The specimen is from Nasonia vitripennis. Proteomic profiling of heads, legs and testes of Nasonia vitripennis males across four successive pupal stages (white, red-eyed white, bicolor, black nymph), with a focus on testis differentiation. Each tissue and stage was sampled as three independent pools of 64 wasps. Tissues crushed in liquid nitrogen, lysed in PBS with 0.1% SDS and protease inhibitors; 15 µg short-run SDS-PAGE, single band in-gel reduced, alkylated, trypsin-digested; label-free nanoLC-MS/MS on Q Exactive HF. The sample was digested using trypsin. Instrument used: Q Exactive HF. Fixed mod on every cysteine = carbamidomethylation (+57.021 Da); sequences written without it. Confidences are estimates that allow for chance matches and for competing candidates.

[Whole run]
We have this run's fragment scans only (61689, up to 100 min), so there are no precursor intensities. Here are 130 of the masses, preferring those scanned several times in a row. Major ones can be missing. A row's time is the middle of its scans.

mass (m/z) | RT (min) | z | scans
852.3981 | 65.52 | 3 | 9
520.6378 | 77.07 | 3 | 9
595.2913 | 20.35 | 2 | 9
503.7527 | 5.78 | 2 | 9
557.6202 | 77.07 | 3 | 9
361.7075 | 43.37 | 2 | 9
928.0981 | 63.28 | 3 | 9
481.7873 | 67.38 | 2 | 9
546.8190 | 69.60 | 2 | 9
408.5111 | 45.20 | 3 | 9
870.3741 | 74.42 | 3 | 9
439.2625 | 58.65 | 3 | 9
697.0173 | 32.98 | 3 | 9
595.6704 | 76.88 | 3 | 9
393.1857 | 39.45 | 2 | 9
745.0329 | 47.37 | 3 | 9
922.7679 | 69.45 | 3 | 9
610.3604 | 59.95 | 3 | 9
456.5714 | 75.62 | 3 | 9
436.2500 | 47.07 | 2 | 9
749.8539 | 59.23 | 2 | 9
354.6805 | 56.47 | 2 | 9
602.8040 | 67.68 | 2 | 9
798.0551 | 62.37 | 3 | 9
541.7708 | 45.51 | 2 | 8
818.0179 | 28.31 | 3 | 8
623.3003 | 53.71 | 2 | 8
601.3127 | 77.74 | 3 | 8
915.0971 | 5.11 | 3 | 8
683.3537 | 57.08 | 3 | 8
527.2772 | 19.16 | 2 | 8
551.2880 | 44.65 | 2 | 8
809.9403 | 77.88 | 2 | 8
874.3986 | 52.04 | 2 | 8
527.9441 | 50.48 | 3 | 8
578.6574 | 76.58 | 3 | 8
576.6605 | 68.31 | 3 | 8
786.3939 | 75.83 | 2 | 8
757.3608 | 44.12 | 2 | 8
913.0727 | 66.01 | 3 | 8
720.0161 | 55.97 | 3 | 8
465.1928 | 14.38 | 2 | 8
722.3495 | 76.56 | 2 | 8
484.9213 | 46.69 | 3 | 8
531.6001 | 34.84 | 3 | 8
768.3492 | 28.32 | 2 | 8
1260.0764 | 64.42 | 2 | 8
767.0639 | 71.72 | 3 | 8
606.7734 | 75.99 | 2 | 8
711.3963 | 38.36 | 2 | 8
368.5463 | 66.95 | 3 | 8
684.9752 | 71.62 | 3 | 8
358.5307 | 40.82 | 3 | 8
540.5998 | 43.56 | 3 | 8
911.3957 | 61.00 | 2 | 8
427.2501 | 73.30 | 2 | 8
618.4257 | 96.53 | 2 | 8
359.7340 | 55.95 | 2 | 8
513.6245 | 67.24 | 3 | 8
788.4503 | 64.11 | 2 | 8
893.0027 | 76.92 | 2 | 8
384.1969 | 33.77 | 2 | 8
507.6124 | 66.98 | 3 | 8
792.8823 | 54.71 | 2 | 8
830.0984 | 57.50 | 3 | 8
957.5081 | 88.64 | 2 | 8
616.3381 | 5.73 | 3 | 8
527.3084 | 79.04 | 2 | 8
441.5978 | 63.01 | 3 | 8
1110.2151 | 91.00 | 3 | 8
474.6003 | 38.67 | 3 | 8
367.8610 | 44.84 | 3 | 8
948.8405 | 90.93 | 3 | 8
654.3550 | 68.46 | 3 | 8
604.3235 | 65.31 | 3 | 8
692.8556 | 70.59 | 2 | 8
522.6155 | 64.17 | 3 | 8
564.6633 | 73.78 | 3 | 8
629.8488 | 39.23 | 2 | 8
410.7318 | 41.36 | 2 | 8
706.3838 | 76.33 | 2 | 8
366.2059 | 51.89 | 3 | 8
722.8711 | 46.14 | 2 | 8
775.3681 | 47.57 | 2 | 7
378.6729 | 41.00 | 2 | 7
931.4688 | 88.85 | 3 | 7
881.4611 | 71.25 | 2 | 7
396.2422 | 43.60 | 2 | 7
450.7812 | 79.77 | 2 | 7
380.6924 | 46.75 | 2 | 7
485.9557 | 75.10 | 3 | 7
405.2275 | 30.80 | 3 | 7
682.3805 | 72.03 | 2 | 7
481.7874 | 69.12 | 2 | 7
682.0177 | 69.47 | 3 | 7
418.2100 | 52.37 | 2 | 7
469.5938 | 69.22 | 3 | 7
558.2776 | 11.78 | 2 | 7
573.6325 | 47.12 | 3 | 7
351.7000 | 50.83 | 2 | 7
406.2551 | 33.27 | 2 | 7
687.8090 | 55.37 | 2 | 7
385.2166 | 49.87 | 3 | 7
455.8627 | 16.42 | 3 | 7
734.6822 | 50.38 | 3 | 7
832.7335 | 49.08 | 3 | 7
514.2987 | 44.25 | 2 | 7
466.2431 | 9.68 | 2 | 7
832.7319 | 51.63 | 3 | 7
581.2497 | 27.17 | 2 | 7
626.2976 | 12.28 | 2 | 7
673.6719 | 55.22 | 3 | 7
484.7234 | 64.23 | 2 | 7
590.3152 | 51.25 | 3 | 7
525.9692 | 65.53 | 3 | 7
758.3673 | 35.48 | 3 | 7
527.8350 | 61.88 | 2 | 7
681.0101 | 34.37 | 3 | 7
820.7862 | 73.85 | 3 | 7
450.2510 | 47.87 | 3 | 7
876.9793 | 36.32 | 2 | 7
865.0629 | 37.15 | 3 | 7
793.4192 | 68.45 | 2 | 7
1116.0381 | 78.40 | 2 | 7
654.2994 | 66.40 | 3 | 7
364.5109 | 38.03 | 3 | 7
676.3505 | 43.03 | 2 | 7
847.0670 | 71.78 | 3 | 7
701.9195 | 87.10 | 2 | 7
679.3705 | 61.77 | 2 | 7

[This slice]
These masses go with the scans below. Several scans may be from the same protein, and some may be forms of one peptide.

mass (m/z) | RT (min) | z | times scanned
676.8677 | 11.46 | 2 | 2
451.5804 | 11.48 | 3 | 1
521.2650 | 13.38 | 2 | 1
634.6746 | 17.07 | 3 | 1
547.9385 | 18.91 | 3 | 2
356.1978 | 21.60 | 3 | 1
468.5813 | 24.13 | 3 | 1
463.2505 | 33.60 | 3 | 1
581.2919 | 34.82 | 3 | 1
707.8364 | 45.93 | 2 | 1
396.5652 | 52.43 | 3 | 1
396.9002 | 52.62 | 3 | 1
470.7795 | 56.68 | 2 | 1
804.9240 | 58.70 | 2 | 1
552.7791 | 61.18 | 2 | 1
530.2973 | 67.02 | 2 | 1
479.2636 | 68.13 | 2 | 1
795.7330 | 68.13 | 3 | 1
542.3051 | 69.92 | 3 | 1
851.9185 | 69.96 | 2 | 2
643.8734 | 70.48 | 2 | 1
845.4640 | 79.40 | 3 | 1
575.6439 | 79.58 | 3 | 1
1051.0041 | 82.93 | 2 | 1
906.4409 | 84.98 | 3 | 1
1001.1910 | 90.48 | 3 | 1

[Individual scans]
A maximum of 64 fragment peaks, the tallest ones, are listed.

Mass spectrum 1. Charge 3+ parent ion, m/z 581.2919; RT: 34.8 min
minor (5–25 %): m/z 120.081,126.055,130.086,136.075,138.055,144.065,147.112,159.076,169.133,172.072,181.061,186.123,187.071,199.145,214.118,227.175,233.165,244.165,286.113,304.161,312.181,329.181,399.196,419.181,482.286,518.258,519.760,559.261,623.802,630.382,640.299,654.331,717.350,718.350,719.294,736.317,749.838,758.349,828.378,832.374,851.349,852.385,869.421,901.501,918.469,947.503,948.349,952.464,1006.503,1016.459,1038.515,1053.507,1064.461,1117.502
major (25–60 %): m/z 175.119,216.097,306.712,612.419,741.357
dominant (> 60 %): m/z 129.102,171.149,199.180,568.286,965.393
Proposed sequence: LINGNLTM(+15.99)QSGDGIHR, 0.99
Fragment assignments:
175.119,y(1)
199.180,a(2)
227.175,b(2)
286.113,int NGN
312.181,y(2)
329.181,int NLT
399.196,int INGN
482.286,y(4)
559.261,y(10)^2
654.331,y(6)
741.357,y(7)
749.838,y(14)-NH3^2
758.349,y(14)^2
852.385,y(8)-NH3
869.421,y(8)
952.464,y(9)-CH4SO
1016.459,y(9)
1053.507,y(10)-CH4SO
1117.502,y(10)

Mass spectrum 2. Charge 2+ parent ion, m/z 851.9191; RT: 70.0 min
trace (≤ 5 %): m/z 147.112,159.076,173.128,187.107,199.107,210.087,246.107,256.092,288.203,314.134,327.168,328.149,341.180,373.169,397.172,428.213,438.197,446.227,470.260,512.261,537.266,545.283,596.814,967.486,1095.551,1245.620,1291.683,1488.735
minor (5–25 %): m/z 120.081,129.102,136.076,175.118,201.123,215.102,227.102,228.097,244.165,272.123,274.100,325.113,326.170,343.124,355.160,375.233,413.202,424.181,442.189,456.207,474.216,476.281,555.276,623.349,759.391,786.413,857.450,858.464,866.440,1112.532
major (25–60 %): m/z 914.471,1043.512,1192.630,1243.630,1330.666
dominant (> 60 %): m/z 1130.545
Proposed sequence: VDGTSLSEGAYFTSIR, 0.99
Fragment assignments:
120.081,imm(F)
136.076,imm(Y)
159.076,int GT
173.128,int SL-CO
175.118,y(1)
187.107,a(2)
201.123,int SL
215.102,b(2)
228.097,int GTS-H2O
246.107,int GTS
256.092,int DGT-H2O
272.123,b(3)
274.100,int DGT
288.203,y(2)
355.160,b(4)-H2O
373.169,b(4)
375.233,y(3)
442.189,b(5)-H2O
476.281,y(4)
555.276,b(6)-H2O
623.349,y(5)
786.413,y(6)
857.450,y(7)
914.471,y(8)
1043.512,y(9)
1112.532,y(10)-H2O
1130.545,y(10)
1243.630,y(11)
1330.666,y(12)
1488.735,y(14)

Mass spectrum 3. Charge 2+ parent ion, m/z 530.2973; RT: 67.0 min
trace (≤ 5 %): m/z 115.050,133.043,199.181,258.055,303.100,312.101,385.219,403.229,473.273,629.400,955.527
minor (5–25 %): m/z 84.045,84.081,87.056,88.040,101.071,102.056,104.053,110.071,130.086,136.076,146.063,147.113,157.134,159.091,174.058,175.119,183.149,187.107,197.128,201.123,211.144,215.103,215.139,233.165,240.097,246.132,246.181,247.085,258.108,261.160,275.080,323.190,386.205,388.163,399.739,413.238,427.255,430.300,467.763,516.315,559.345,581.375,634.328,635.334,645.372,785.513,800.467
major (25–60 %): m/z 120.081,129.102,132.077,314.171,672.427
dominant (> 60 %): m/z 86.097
Proposed sequence: NCLIEALVK, 0.99
Fragment assignments:
84.045,imm(E-H2O)
84.081,imm(K-NH3)
86.097,imm(L/I)
87.056,a(1)
102.056,imm(E)
129.102,y(1)-H2O
130.086,y(1)-NH3
133.043,imm(C(cam))
147.113,y(1)
246.181,y(2)
247.085,a(2)
258.055,b(2)-NH3
275.080,b(2)
314.171,int IEA
388.163,b(3)
413.238,int EALV
427.255,int LIEA
430.300,y(4)
473.273,y(8)^2
559.345,y(5)
672.427,y(6)
785.513,y(7)

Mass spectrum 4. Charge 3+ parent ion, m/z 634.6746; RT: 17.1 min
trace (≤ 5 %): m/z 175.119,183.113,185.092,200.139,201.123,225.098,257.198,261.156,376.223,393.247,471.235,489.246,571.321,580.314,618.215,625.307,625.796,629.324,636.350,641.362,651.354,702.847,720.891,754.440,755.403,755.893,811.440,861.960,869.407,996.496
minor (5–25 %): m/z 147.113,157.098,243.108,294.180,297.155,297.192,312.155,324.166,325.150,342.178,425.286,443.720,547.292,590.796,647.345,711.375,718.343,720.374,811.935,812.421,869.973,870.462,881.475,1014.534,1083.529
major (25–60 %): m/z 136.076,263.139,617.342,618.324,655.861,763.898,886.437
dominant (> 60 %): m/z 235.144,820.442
Proposed sequence: YVLSEPAKKPASQQNNK, 0.99
Fragment assignments:
136.076,imm(Y)
147.113,y(1)
183.113,int LS-H2O
200.139,int AK
201.123,int LS
235.144,a(2)
243.108,int QN
257.198,int KK
261.156,y(2)
263.139,b(2)
297.192,int PAK
376.223,b(3)
425.286,int PAKK
443.720,y(8)^2
547.292,y(15)^3
636.350,b(12)^2
647.345,y(12)-NH3^2
655.861,y(12)^2
711.375,y(13)-H2O^2
718.343,y(6)
720.374,y(13)^2
755.403,b(14)-H2O^2
755.893,b(14)-NH3^2
763.898,y(14)^2
811.440,y(15)-H2O^2
811.935,y(15)-NH3^2
812.421,b(15)-H2O^2
820.442,y(15)^2
869.407,y(8)-NH3
869.973,y(16)^2
870.462,b(8)-H2O
886.437,y(8)
1014.534,y(9)

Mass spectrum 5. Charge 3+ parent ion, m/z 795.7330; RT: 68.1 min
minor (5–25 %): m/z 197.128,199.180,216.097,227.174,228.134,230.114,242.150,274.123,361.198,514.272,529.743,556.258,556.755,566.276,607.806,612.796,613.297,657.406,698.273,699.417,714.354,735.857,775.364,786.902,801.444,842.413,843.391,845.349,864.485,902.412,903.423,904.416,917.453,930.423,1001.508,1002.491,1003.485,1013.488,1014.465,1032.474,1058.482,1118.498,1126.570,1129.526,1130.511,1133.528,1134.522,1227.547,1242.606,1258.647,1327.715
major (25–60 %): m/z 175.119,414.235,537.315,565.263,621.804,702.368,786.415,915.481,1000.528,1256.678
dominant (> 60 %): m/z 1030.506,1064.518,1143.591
Proposed sequence: RKNDAEESQALLDNVNNLWR, 0.99
Fragment assignments:
175.119,y(1)
199.180,int LL-CO
216.097,int SQ
227.174,int LL
228.134,int NL
361.198,y(2)
514.272,b(4)
529.743,b(9)^2
556.258,b(10)-H2O^2
556.755,b(10)-NH3^2
565.263,b(10)^2
612.796,b(11)-H2O^2
613.297,b(11)-NH3^2
621.804,b(11)^2
702.368,y(5)
714.354,b(6)
735.857,b(13)^2
801.444,y(6)
842.413,b(15)^2
843.391,b(7)
915.481,y(7)
930.423,b(8)
1013.488,y(8)-NH3
1030.506,y(8)
1058.482,b(9)
1126.570,y(9)-NH3
1129.526,b(10)
1143.591,y(9)
1242.606,b(11)
1256.678,y(10)
1327.715,y(11)

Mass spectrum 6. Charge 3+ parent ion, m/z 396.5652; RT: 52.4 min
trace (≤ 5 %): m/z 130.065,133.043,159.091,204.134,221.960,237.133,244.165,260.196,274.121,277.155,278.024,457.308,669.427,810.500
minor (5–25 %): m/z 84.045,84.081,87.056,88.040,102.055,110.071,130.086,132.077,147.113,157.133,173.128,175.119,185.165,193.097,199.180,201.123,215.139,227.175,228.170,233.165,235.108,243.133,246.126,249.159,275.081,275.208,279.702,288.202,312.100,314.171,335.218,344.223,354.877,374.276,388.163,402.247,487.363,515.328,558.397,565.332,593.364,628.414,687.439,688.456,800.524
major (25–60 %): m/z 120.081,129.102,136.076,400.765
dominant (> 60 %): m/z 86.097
Against scan 3, this peptide measures about 128.09 Da heavier. Recurring here: scan 3's b(2), b(3) and y(1). Moved by the same mass: scan 3's y(2) to 374.276 (y(3) here), y(4) to 558.397 (y(5) here), y(5) to 687.439 (y(6) here), y(6) to 800.524 (y(7) here).
Proposed sequence: NCLIEALVKK, 0.99
Fragment assignments:
84.045,imm(E-H2O)
84.081,imm(K-NH3)
86.097,imm(L/I)
87.056,a(1)
102.055,imm(E)
129.102,y(1)-H2O
130.086,y(1)-NH3
133.043,imm(C(cam))
147.113,y(1)
275.081,b(2)
275.208,y(2)
279.702,y(5)^2
314.171,int IEA
335.218,y(6)-H2O^2
344.223,y(6)^2
374.276,y(3)
388.163,b(3)
400.765,y(7)^2
457.308,y(8)^2
487.363,y(4)
558.397,y(5)
669.427,y(6)-H2O
687.439,y(6)
800.524,y(7)

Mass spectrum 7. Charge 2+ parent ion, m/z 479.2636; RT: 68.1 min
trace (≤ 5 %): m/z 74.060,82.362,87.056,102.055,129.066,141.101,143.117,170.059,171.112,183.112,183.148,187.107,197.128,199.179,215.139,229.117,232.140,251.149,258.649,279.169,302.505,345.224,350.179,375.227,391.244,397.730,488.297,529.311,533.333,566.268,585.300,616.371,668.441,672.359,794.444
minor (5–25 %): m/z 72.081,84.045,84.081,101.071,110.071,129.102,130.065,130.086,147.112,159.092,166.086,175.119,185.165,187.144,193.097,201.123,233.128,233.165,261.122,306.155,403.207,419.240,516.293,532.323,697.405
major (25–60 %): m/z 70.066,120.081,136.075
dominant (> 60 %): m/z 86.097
Proposed sequence: YPPAHILF, 0.99
Fragment assignments:
70.066,imm(P)
86.097,imm(L/I)
110.071,imm(H)
120.081,imm(F)
136.075,imm(Y)
166.086,y(1)
233.128,a(2)
251.149,int HI
261.122,b(2)
279.169,y(2)
306.155,int PAH
397.730,y(7)^2
403.207,int PPAH
419.240,int PAHI
516.293,int PPAHI
529.311,y(4)
532.323,int PAHIL
566.268,b(5)
697.405,y(6)

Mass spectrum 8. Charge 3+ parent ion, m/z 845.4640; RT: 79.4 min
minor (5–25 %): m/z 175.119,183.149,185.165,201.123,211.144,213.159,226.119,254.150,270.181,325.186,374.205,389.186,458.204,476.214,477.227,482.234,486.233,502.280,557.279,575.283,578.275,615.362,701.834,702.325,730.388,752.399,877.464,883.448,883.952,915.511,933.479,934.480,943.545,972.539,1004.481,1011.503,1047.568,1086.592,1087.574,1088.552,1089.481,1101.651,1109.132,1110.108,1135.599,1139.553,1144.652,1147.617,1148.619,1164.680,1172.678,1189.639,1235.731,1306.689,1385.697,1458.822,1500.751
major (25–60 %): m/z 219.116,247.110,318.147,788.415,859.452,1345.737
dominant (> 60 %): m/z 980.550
Proposed sequence: M(+15.99)VAASVPPGHILPLYIAPLTNESK, 0.99
Fragment assignments:
183.149,int LP-CO
211.144,int LP
219.116,a(2)
247.110,b(2)
254.150,b(3)-CH4SO
318.147,b(3)
325.186,b(4)-CH4SO
374.205,int PLY
389.186,b(4)
458.204,b(5)-H2O
476.214,b(5)
477.227,y(4)
482.234,b(10)^2
502.280,int PPGHI
557.279,b(6)-H2O
575.283,b(6)
578.275,y(5)
615.362,int PPGHIL
788.415,y(7)
859.452,y(8)
972.539,y(9)
980.550,y(18)^2
1086.592,b(21)^2
1109.132,y(21)^2
1135.599,y(10)
1144.652,y(22)^2
1189.639,b(12)
1345.737,y(12)
1458.822,y(13)

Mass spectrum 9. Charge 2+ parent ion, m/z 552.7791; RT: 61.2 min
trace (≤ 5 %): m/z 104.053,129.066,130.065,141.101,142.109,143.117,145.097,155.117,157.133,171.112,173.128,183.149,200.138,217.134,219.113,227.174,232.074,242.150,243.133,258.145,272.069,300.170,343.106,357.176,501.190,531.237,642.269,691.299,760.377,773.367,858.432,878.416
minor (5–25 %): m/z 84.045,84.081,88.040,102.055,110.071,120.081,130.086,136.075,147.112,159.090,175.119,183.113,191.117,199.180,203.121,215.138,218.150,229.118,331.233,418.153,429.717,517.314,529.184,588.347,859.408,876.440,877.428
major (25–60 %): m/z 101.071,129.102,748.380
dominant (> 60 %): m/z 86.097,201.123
Proposed sequence: DLQCAWLAK, 0.99
Fragment assignments:
84.045,imm(Q-NH3)
84.081,imm(K-NH3)
86.097,imm(L/I)
88.040,a(1)
101.071,imm(Q)
129.102,y(1)-H2O
130.086,y(1)-NH3
147.112,y(1)
159.090,imm(W)
200.138,y(2)-H2O
201.123,a(2)
218.150,y(2)
229.118,b(2)
232.074,int CA
242.150,int LQ
300.170,int WL
331.233,y(3)
357.176,b(3)
418.153,int CAW
517.314,y(4)
531.237,int CAWL
588.347,y(5)
748.380,y(6)
859.408,y(7)-NH3
876.440,y(7)

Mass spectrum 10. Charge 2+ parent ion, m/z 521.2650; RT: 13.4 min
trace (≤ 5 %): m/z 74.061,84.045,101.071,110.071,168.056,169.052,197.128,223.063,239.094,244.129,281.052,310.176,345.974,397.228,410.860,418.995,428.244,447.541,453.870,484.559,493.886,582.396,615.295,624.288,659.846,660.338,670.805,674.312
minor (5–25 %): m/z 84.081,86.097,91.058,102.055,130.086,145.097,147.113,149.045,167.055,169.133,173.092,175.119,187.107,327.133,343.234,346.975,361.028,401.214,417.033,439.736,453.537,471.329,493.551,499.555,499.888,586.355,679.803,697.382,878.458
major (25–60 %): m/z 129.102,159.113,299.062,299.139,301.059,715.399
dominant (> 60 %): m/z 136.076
Proposed sequence: YYEDKPVK, 0.99
Fragment assignments:
84.045,imm(E-H2O)
84.081,imm(K-NH3)
102.055,imm(E)
129.102,y(1)-H2O
130.086,y(1)-NH3
136.076,imm(Y)
147.113,y(1)
169.133,int PV-CO
197.128,int PV
244.129,int DK
299.139,a(2)
327.133,b(2)
343.234,y(3)
439.736,y(7)^2
471.329,y(4)
586.355,y(5)
697.382,y(6)-H2O
715.399,y(6)
878.458,y(7)

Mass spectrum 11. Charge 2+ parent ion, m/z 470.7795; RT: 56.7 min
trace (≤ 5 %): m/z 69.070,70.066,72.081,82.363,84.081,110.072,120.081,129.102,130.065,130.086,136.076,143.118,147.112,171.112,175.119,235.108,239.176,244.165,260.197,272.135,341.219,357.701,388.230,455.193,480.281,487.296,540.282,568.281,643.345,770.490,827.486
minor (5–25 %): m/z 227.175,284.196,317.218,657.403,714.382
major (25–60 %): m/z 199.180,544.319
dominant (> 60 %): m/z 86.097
Proposed sequence: LLAYYGLK, 0.99
Fragment assignments:
84.081,imm(K-NH3)
86.097,imm(L/I)
129.102,y(1)-H2O
130.086,y(1)-NH3
136.076,imm(Y)
147.112,y(1)
199.180,a(2)
227.175,b(2)
235.108,int AY
260.197,y(2)
317.218,y(3)
455.193,int AYYG
480.281,y(4)
643.345,y(5)
714.382,y(6)
Probable co-eluting peptide: LGIIGVVNR, charge 2, m/z 470.80; its peaks: b(2) 171.112, y(1) 175.119, b(3) 284.196, y(3) 388.230, y(4) 487.296, y(5) 544.319, y(6) 657.403, y(7) 770.490

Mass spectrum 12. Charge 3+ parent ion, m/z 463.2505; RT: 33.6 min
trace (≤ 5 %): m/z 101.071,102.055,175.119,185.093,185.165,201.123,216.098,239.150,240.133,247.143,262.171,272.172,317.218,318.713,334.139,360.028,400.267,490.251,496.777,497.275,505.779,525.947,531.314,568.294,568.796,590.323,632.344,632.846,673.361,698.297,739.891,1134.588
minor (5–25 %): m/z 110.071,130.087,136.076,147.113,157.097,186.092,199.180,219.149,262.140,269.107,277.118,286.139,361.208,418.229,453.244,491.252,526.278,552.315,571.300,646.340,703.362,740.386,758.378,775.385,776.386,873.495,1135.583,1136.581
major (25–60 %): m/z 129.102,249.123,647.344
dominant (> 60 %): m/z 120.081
Proposed sequence: FVMHTMQIKPR, 0.99
Fragment assignments:
101.071,imm(Q)
110.071,imm(H)
120.081,imm(F)
175.119,y(1)
219.149,a(2)
247.143,b(2)
272.172,y(2)
400.267,y(3)
496.777,y(8)-H2O^2
497.275,y(8)-H2O^2 isotope
505.779,y(8)^2
571.300,y(9)^2
873.495,y(7)
Probable co-eluting peptide: FEGVEVDK, charge 2, m/z 461.73; its peaks: y(1) 147.113, y(2) 262.140, b(2) 277.118, b(3) 334.139, y(3) 361.208, y(4) 490.251, y(6) 646.340, y(7) 775.385

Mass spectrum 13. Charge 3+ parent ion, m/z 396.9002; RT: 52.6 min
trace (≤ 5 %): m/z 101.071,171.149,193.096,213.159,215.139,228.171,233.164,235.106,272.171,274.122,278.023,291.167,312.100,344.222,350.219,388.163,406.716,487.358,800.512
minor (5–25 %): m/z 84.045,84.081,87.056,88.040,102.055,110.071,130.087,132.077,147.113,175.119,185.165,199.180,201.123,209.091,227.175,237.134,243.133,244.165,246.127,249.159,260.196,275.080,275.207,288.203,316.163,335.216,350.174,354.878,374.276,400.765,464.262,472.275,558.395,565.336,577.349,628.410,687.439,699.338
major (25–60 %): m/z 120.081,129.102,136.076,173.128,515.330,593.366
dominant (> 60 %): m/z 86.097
Proposed sequence: NCLIEALVKK selected as M+1, 0.99
Fragment assignments:
84.045,imm(E-H2O)
84.081,imm(K-NH3)
86.097,imm(L/I)
87.056,a(1)
102.055,imm(E)
129.102,y(1)-H2O
130.087,y(1)-NH3
147.113,y(1)
275.080,b(2)
275.207,y(2)
335.216,y(6)-H2O^2
344.222,y(6)^2
374.276,y(3)
388.163,b(3)
400.765,y(7)^2
487.358,y(4)
558.395,y(5)
687.439,y(6)

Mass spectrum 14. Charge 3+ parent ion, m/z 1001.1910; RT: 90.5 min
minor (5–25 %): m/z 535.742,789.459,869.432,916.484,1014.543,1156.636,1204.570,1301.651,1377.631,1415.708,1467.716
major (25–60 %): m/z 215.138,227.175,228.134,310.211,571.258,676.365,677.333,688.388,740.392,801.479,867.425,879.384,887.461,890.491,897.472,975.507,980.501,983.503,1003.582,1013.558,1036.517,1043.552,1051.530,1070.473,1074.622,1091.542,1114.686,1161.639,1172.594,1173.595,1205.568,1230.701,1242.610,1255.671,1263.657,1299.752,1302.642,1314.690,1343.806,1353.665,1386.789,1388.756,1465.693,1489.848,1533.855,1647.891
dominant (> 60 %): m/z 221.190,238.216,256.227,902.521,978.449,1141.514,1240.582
Proposed sequence: YVPHDDITEAVINFSGQIVTIADEIIK selected as M+1, 0.90
Fragment assignments:
535.742,b(9)^2
571.258,b(10)^2
677.333,b(12)^2
688.388,y(6)
801.479,y(7)
902.521,y(8)
1070.473,b(9)
1091.542,b(20)-H2O^2
1114.686,y(10)
1141.514,b(10)
1240.582,b(11)
1299.752,y(12)
1353.665,b(12)
1386.789,y(13)
1467.716,b(13)
1533.855,y(14)
1647.891,y(15)

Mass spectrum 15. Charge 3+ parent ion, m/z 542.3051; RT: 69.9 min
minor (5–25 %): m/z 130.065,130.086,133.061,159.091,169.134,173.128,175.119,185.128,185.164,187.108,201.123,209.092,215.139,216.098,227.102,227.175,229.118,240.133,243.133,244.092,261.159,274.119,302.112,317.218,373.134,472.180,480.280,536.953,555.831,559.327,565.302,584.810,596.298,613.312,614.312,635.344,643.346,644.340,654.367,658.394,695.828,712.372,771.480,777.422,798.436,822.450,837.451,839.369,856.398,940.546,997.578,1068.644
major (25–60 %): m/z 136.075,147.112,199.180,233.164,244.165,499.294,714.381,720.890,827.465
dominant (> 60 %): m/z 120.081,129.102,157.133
Against scan 11, this peptide measures about 684.35 Da heavier. The peaks in common include scan 11's y(1), y(3), y(4), y(5) and y(6).
Proposed sequence: AIDQEKLLAYYGLK, 0.99
Fragment assignments:
129.102,y(1)-H2O
130.086,y(1)-NH3
136.075,imm(Y)
147.112,y(1)
157.133,a(2)
185.128,b(2)
317.218,y(3)
373.134,int DQE
480.280,y(4)
643.346,y(5)
654.367,y(11)-H2O^2
712.372,y(12)-NH3^2
714.381,y(6)
720.890,y(12)^2
798.436,b(7)
827.465,y(7)
940.546,y(8)
1068.644,y(9)
Probable co-eluting peptide: TNDWIPEIVNAAKR, charge 3, m/z 542.96; its peaks: y(1) 175.119, b(2) 216.098, y(5) 559.327, y(6) 658.394, y(7) 771.480, y(9) 997.578

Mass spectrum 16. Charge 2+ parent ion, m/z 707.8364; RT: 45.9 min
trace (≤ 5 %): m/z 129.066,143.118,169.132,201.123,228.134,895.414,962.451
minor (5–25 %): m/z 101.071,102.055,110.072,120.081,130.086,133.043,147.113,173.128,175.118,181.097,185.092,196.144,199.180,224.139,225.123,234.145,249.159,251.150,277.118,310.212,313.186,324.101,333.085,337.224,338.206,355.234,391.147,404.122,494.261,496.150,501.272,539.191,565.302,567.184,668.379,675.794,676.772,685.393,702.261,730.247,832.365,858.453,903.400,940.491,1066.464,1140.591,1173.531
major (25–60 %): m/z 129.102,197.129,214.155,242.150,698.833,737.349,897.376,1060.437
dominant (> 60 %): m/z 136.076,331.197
Proposed sequence: QLIYCGDAYPSK, 0.99
Fragment assignments:
101.071,a(1)
129.102,y(1)-H2O
130.086,y(1)-NH3
133.043,imm(C(cam))
136.076,imm(Y)
147.113,y(1)
185.092,int PS
214.155,a(2)
224.139,b(2)-H2O
225.123,b(2)-NH3
234.145,y(2)
242.150,b(2)
313.186,y(3)-H2O
324.101,int YC
331.197,y(3)
333.085,int CGD
337.224,b(3)-H2O
338.206,b(3)-NH3
355.234,b(3)
404.122,int CGDA
494.261,y(4)
496.150,int YCGD
501.272,b(4)-NH3
565.302,y(5)
698.833,precursor-H2O^2
737.349,y(7)
832.365,b(7)-H2O
897.376,y(8)
903.400,b(8)-H2O
1060.437,y(9)
1066.464,b(9)-H2O
1173.531,y(10)

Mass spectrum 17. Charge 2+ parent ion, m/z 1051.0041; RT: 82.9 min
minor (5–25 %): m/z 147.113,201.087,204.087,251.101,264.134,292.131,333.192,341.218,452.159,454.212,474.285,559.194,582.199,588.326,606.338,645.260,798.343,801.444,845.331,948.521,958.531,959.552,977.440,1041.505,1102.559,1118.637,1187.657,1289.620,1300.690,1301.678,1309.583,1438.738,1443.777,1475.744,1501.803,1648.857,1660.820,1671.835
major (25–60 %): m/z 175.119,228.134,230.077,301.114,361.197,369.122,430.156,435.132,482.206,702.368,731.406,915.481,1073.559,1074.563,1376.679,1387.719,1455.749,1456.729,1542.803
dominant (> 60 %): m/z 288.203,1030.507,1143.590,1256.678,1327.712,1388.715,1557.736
Against scan 5, this peptide measures about 284.18 Da lighter. The peaks in common include that scan's y(2), y(5), y(6), y(7), y(8), y(9), y(10) and y(11). Shifted by that mass: that scan's b(7) to 559.194 (b(5) here), b(10) to 845.331 (b(8) here).
Proposed sequence: NDAEESQALLDNVNNLWR, 0.99
Fragment assignments:
175.119,y(1)
201.087,int AE
228.134,int NL
230.077,b(2)
301.114,b(3)
361.197,y(2)
430.156,b(4)
474.285,y(3)
559.194,b(5)
588.326,y(4)
702.368,y(5)
801.444,y(6)
845.331,b(8)
915.481,y(7)
1030.507,y(8)
1143.590,y(9)
1256.678,y(10)
1327.712,y(11)
1438.738,y(12)-NH3
1542.803,y(13)
1671.835,y(14)
Probable co-eluting peptide: QYCFISNIDNLGATVDLR, charge 2, m/z 1050.02; its peaks: y(2) 288.203, b(2) 292.131, b(3) 452.159, y(7) 731.406, y(9) 958.531, y(10) 1073.559, y(12) 1300.690, y(13) 1387.719

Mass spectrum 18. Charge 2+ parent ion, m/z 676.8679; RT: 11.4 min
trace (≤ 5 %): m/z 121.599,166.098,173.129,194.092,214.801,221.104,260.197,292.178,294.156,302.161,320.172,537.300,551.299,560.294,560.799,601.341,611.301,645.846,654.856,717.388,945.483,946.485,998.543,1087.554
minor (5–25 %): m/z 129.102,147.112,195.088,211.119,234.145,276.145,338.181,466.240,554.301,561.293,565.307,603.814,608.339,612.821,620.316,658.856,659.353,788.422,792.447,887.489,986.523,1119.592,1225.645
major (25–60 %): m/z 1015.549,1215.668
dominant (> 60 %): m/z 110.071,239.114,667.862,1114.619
Proposed sequence: HTVQVARPTESK, 0.99
Fragment assignments:
110.071,imm(H)
129.102,y(1)-H2O
147.112,y(1)
211.119,a(2)
221.104,b(2)-H2O
234.145,y(2)
239.114,b(2)
320.172,b(3)-H2O
338.181,b(3)
466.240,b(4)
551.299,b(10)-H2O^2
560.294,b(10)^2
560.799,b(10)^2 isotope
561.293,y(5)
565.307,b(5)
603.814,b(11)^2
608.339,y(11)^2
667.862,precursor-H2O^2
717.388,y(6)
788.422,y(7)
792.447,b(7)
887.489,y(8)
1015.549,y(9)
1114.619,y(10)
1119.592,b(10)
1215.668,y(11)

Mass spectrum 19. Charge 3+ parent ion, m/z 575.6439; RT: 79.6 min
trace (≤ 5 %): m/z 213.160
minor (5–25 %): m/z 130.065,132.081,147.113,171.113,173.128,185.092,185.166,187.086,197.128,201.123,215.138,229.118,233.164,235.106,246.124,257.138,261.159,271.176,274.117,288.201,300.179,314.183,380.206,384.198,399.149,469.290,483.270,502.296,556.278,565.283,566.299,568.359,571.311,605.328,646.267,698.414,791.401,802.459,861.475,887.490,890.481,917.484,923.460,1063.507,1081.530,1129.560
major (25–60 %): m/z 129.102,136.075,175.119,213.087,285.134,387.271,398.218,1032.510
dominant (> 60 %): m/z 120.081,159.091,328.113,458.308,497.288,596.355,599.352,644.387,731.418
Proposed sequence: HFIVVPDDASWAVLR, 0.99
Fragment assignments:
120.081,imm(F)
159.091,imm(W)
171.113,int AV
175.119,y(1)
185.092,int PD-CO
185.166,int IV-CO
197.128,int VP
213.087,int PD
213.160,int IV
233.164,int FI-CO
246.124,int SW-CO
257.138,a(2)
261.159,int FI
271.176,y(2)-NH3
274.117,int SW
285.134,b(2)
288.201,y(2)
314.183,y(5)-NH3^2
328.113,int PDD
380.206,b(3)-H2O
387.271,y(3)
398.218,b(3)
399.149,int PDDA
458.308,y(4)
469.290,a(4)
497.288,b(4)
556.278,y(10)-H2O^2
565.283,y(10)^2
568.359,a(5)
596.355,b(5)
644.387,y(5)
731.418,y(6)
802.459,y(7)
917.484,y(8)
923.460,b(8)
1032.510,y(9)
1081.530,b(10)
1129.560,y(10)

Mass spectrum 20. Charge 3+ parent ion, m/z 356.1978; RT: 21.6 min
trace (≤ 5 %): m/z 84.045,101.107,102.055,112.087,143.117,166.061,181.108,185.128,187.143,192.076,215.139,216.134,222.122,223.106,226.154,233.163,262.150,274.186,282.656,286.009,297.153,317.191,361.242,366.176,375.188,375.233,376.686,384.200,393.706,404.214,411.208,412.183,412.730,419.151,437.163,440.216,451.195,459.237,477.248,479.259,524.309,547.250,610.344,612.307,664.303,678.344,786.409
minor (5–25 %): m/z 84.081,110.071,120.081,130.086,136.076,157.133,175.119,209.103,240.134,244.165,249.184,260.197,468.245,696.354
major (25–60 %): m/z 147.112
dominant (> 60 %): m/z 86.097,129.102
Proposed sequence: IEKGDYTLK, 0.99
Fragment assignments:
84.045,imm(E-H2O)
84.081,imm(K-NH3)
86.097,imm(L/I)
101.107,imm(K)
102.055,imm(E)
129.102,y(1)-H2O
130.086,y(1)-NH3
136.076,imm(Y)
147.112,y(1)
215.139,a(2)
260.197,y(2)
361.242,y(3)
404.214,y(7)-NH3^2
412.730,y(7)^2
437.163,int GDYT
468.245,y(8)-H2O^2
477.248,y(8)^2
524.309,y(4)
678.344,y(6)-H2O
696.354,y(6)

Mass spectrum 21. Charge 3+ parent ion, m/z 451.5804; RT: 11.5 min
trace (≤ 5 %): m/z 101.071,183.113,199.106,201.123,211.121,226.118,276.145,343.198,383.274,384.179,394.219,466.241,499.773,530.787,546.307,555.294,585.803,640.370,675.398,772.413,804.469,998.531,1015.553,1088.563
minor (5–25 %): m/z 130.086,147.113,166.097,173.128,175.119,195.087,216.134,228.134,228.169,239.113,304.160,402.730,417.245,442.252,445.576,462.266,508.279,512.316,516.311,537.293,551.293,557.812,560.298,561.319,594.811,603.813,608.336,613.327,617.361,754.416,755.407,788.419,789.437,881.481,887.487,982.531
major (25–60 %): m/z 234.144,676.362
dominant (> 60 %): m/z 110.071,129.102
The same neutral mass as scan 18, in a different charge state and at about the same time. The peaks in common include scan 18's b(10)^2, b(11)^2, y(1), y(2), y(7), y(8), y(9) and y(11)^2.
Proposed sequence: HTVQVARPTESK, 0.99
Fragment assignments:
101.071,imm(Q)
110.071,imm(H)
129.102,y(1)-H2O
130.086,y(1)-NH3
147.113,y(1)
173.128,int TV-CO
183.113,int TV-H2O
199.106,int PT
201.123,int TV
211.121,a(2)
216.134,y(2)-H2O
228.134,int VQ
234.144,y(2)
239.113,b(2)
445.576,precursor-H2O^3
466.241,b(4)
508.279,y(9)^2
551.293,b(10)-H2O^2
557.812,y(10)^2
560.298,b(10)^2
594.811,b(11)-H2O^2
603.813,b(11)^2
608.336,y(11)^2
788.419,y(7)
887.487,y(8)
998.531,y(9)-NH3
1015.553,y(9)

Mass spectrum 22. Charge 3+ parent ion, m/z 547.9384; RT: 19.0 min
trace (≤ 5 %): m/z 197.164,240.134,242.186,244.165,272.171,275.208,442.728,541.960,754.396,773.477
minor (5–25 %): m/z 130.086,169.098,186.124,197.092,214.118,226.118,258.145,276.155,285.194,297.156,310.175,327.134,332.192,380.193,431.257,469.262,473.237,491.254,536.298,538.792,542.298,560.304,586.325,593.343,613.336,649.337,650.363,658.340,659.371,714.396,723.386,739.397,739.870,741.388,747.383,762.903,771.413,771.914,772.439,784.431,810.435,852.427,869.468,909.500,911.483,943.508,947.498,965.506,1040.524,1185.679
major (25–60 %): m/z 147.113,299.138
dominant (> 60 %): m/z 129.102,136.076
Against scan 10, this peptide measures about 600.28 Da heavier. Recurring here: that scan's b(2) and y(1). Moved by the same mass, divided by the ion's charge: that scan's y(3) to 943.508 (y(8) here), y(7)^2 to 739.870 (y(12)^2 here).
Proposed sequence: YYEDKPVKEVDEK, 0.99
Fragment assignments:
129.102,y(1)-H2O
130.086,y(1)-NH3
136.076,imm(Y)
147.113,y(1)
258.145,y(2)-H2O
276.155,y(2)
299.138,a(2)
327.134,b(2)
649.337,y(11)-H2O^2
658.340,y(11)^2
739.870,y(12)^2
747.383,y(6)
943.508,y(8)

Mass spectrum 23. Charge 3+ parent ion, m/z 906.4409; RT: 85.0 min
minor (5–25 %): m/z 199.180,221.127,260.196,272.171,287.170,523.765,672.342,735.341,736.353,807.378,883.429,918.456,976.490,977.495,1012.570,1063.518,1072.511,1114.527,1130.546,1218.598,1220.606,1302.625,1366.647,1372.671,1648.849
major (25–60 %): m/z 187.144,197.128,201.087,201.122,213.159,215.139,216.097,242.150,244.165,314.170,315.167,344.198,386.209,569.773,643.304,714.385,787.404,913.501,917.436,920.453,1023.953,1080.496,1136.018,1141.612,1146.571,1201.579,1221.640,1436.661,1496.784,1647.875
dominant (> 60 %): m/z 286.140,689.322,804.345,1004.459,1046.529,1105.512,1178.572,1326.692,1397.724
Proposed sequence: ITFPDCLAIHIAM(+15.99)LTSLDSTDNPR, 0.90
Fragment assignments:
187.144,a(2)
197.128,b(2)-H2O
215.139,b(2)
272.171,y(2)
344.198,b(3)-H2O
386.209,y(3)
689.322,y(6)
804.345,y(7)
917.436,y(8)
918.456,b(8)
1004.459,y(9)
1063.518,y(19)-H2O^2
1072.511,y(19)^2
1105.512,y(10)
1146.571,y(21)-CH4SO^2
1178.572,y(21)^2
1201.579,y(11)-NH3
1218.598,y(11)
1302.625,y(23)^2
1372.671,y(13)-CH4SO
1436.661,y(13)

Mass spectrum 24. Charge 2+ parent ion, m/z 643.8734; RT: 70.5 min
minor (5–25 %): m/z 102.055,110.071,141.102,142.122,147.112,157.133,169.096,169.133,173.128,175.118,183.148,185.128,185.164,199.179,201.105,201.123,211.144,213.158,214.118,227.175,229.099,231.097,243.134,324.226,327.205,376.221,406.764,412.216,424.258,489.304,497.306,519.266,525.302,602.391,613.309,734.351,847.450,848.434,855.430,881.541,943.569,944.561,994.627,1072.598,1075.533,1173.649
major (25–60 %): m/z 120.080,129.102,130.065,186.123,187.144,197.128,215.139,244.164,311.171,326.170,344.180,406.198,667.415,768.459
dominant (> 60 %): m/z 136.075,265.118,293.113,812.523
Proposed sequence: LTEMPILLTQK, 0.99
Fragment assignments:
102.055,imm(E)
129.102,y(1)-H2O
147.112,y(1)
187.144,a(2)
197.128,b(2)-H2O
215.139,b(2)
324.226,int PIL
326.170,b(3)-H2O
344.180,b(3)
376.221,y(3)
406.764,y(7)^2
489.304,y(4)
602.391,y(5)
812.523,y(7)
943.569,y(8)
1072.598,y(9)
1173.649,y(10)

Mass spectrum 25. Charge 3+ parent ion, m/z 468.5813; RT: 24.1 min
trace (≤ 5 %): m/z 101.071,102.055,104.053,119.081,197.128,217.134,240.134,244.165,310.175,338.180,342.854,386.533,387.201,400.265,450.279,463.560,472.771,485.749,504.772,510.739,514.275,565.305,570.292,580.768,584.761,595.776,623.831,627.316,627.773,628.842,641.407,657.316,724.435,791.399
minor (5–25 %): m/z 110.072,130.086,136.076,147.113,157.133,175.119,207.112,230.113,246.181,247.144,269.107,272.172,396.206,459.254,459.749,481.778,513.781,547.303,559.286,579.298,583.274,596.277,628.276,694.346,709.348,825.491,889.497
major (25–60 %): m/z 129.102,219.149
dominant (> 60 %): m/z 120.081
Compared with scan 12, the neutral mass is about 15.99 Da heavier. Shared peaks include scan 12's b(2), y(1), y(2) and y(3). Moved by the same mass, divided by the ion's charge: scan 12's y(7) to 889.497, y(8)^2 to 513.781, y(9)^2 to 579.298.
Proposed sequence: FVMHTM(+15.99)QIKPR, 0.99
Fragment assignments:
101.071,imm(Q)
104.053,imm(M)
110.072,imm(H)
120.081,imm(F)
175.119,y(1)
219.149,a(2)
247.144,b(2)
269.107,int MH
272.172,y(2)
342.854,y(8)^3
386.533,y(9)^3
400.265,y(3)
481.778,y(8)-CH4SO^2
504.772,y(8)-H2O^2
513.781,y(8)^2
547.303,y(9)-CH4SO^2
570.292,y(9)-H2O^2
579.298,y(9)^2
628.842,y(10)^2
641.407,y(5)
825.491,y(7)-CH4SO
889.497,y(7)

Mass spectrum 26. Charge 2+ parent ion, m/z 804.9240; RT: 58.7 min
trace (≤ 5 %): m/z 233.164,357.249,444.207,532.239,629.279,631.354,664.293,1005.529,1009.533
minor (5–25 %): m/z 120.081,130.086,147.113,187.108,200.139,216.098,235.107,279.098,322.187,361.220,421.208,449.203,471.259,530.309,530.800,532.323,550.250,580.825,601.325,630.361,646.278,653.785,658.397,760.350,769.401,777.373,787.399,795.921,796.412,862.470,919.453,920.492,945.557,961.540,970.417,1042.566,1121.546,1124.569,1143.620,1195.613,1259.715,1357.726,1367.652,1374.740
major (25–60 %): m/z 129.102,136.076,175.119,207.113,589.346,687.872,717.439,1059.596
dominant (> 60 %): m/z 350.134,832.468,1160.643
Proposed sequence: AYDVTNIDKGPIFR, 0.99
Fragment assignments:
120.081,imm(F)
136.076,imm(Y)
175.119,y(1)
207.113,a(2)
216.098,int TN
235.107,b(2)
279.098,int YD
322.187,y(2)
350.134,b(3)
421.208,a(4)
444.207,int TNID
449.203,b(4)
471.259,int NIDK
532.239,b(5)-H2O
532.323,y(4)
550.250,b(5)
580.825,y(10)^2
589.346,y(5)
630.361,y(11)^2
646.278,b(6)-H2O
664.293,b(6)
687.872,y(12)^2
717.439,y(6)
760.350,b(7)-NH3
769.401,y(13)^2
777.373,b(7)
795.921,precursor-H2O^2
796.412,precursor-NH3^2
832.468,y(7)
945.557,y(8)
1042.566,y(9)-NH3
1059.596,y(9)
1143.620,y(10)-NH3
1160.643,y(10)
1259.715,y(11)
1374.740,y(12)

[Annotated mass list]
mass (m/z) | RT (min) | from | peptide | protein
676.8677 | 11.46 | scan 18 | HTVQVARPTESK | Tripeptidyl-peptidase 2 (A0A7M7IQV3)
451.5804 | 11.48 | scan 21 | HTVQVARPTESK | Tripeptidyl-peptidase 2 (A0A7M7IQV3)
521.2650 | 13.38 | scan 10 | YYEDKPVK | Tripeptidyl-peptidase 2 (A0A7M7IQV3)
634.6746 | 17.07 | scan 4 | YVLSEPAKKPASQQNNK | Tripeptidyl-peptidase 2 (A0A7M7IQV3)
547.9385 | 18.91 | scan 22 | YYEDKPVKEVDEK | Tripeptidyl-peptidase 2 (A0A7M7IQV3)
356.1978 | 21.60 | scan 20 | IEKGDYTLK | Tripeptidyl-peptidase 2 (A0A7M7IQV3)
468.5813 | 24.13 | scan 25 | FVMHTM(+15.99)QIKPR | Tripeptidyl-peptidase 2 (A0A7M7IQV3)
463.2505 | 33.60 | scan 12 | FVMHTMQIKPR | Tripeptidyl-peptidase 2 (A0A7M7IQV3)
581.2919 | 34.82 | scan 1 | LINGNLTM(+15.99)QSGDGIHR | Tripeptidyl-peptidase 2 (A0A7M7IQV3)
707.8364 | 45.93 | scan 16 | QLIYCGDAYPSK | Tripeptidyl-peptidase 2 (A0A7M7IQV3)
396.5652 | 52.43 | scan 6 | NCLIEALVKK | Tripeptidyl-peptidase 2 (A0A7M7IQV3)
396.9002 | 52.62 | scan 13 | NCLIEALVKK selected as M+1 | Tripeptidyl-peptidase 2 (A0A7M7IQV3)
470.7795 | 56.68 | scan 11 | LLAYYGLK | Tripeptidyl-peptidase 2 (A0A7M7IQV3)
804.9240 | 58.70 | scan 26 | AYDVTNIDKGPIFR | Tripeptidyl-peptidase 2 (A0A7M7IQV3)
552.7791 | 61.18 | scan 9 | DLQCAWLAK | Tripeptidyl-peptidase 2 (A0A7M7IQV3)
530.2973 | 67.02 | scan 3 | NCLIEALVK | Tripeptidyl-peptidase 2 (A0A7M7IQV3)
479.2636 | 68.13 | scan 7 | YPPAHILF | Tripeptidyl-peptidase 2 (A0A7M7IQV3)
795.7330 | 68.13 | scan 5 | RKNDAEESQALLDNVNNLWR | Tripeptidyl-peptidase 2 (A0A7M7IQV3)
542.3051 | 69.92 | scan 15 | AIDQEKLLAYYGLK | Tripeptidyl-peptidase 2 (A0A7M7IQV3)
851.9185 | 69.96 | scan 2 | VDGTSLSEGAYFTSIR | Tripeptidyl-peptidase 2 (A0A7M7IQV3)
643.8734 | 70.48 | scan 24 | LTEMPILLTQK | Tripeptidyl-peptidase 2 (A0A7M7IQV3)
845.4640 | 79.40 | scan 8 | M(+15.99)VAASVPPGHILPLYIAPLTNESK | Tripeptidyl-peptidase 2 (A0A7M7IQV3)
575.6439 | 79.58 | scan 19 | HFIVVPDDASWAVLR | Tripeptidyl-peptidase 2 (A0A7M7IQV3)
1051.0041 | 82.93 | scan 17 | NDAEESQALLDNVNNLWR | Tripeptidyl-peptidase 2 (A0A7M7IQV3)
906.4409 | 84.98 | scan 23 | ITFPDCLAIHIAM(+15.99)LTSLDSTDNPR | Tripeptidyl-peptidase 2 (A0A7M7IQV3)
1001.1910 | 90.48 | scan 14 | YVPHDDITEAVINFSGQIVTIADEIIK selected as M+1 | Tripeptidyl-peptidase 2 (A0A7M7IQV3)

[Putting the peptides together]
- Scans 1, 2, 3, 4, 5, 6, 7, 8, 9, 10, 11, 12, 13, 14, 15, 16, 17, 18, 19, 20, 21, 22, 23, 24, 25 and 26: 23 peptides of Tripeptidyl-peptidase 2 (100122357, A0A7M7IQV3). These scans cover residues 607-636, 671-685, 697-707, 766-781, 801-812, 874-885, 891-899, 913-923, 946-969, 1002-1018, 1039-1047, 1067-1131, 1150-1159, 1172-1191, 1228-1240 and 1265-1272 of its 1272 residues.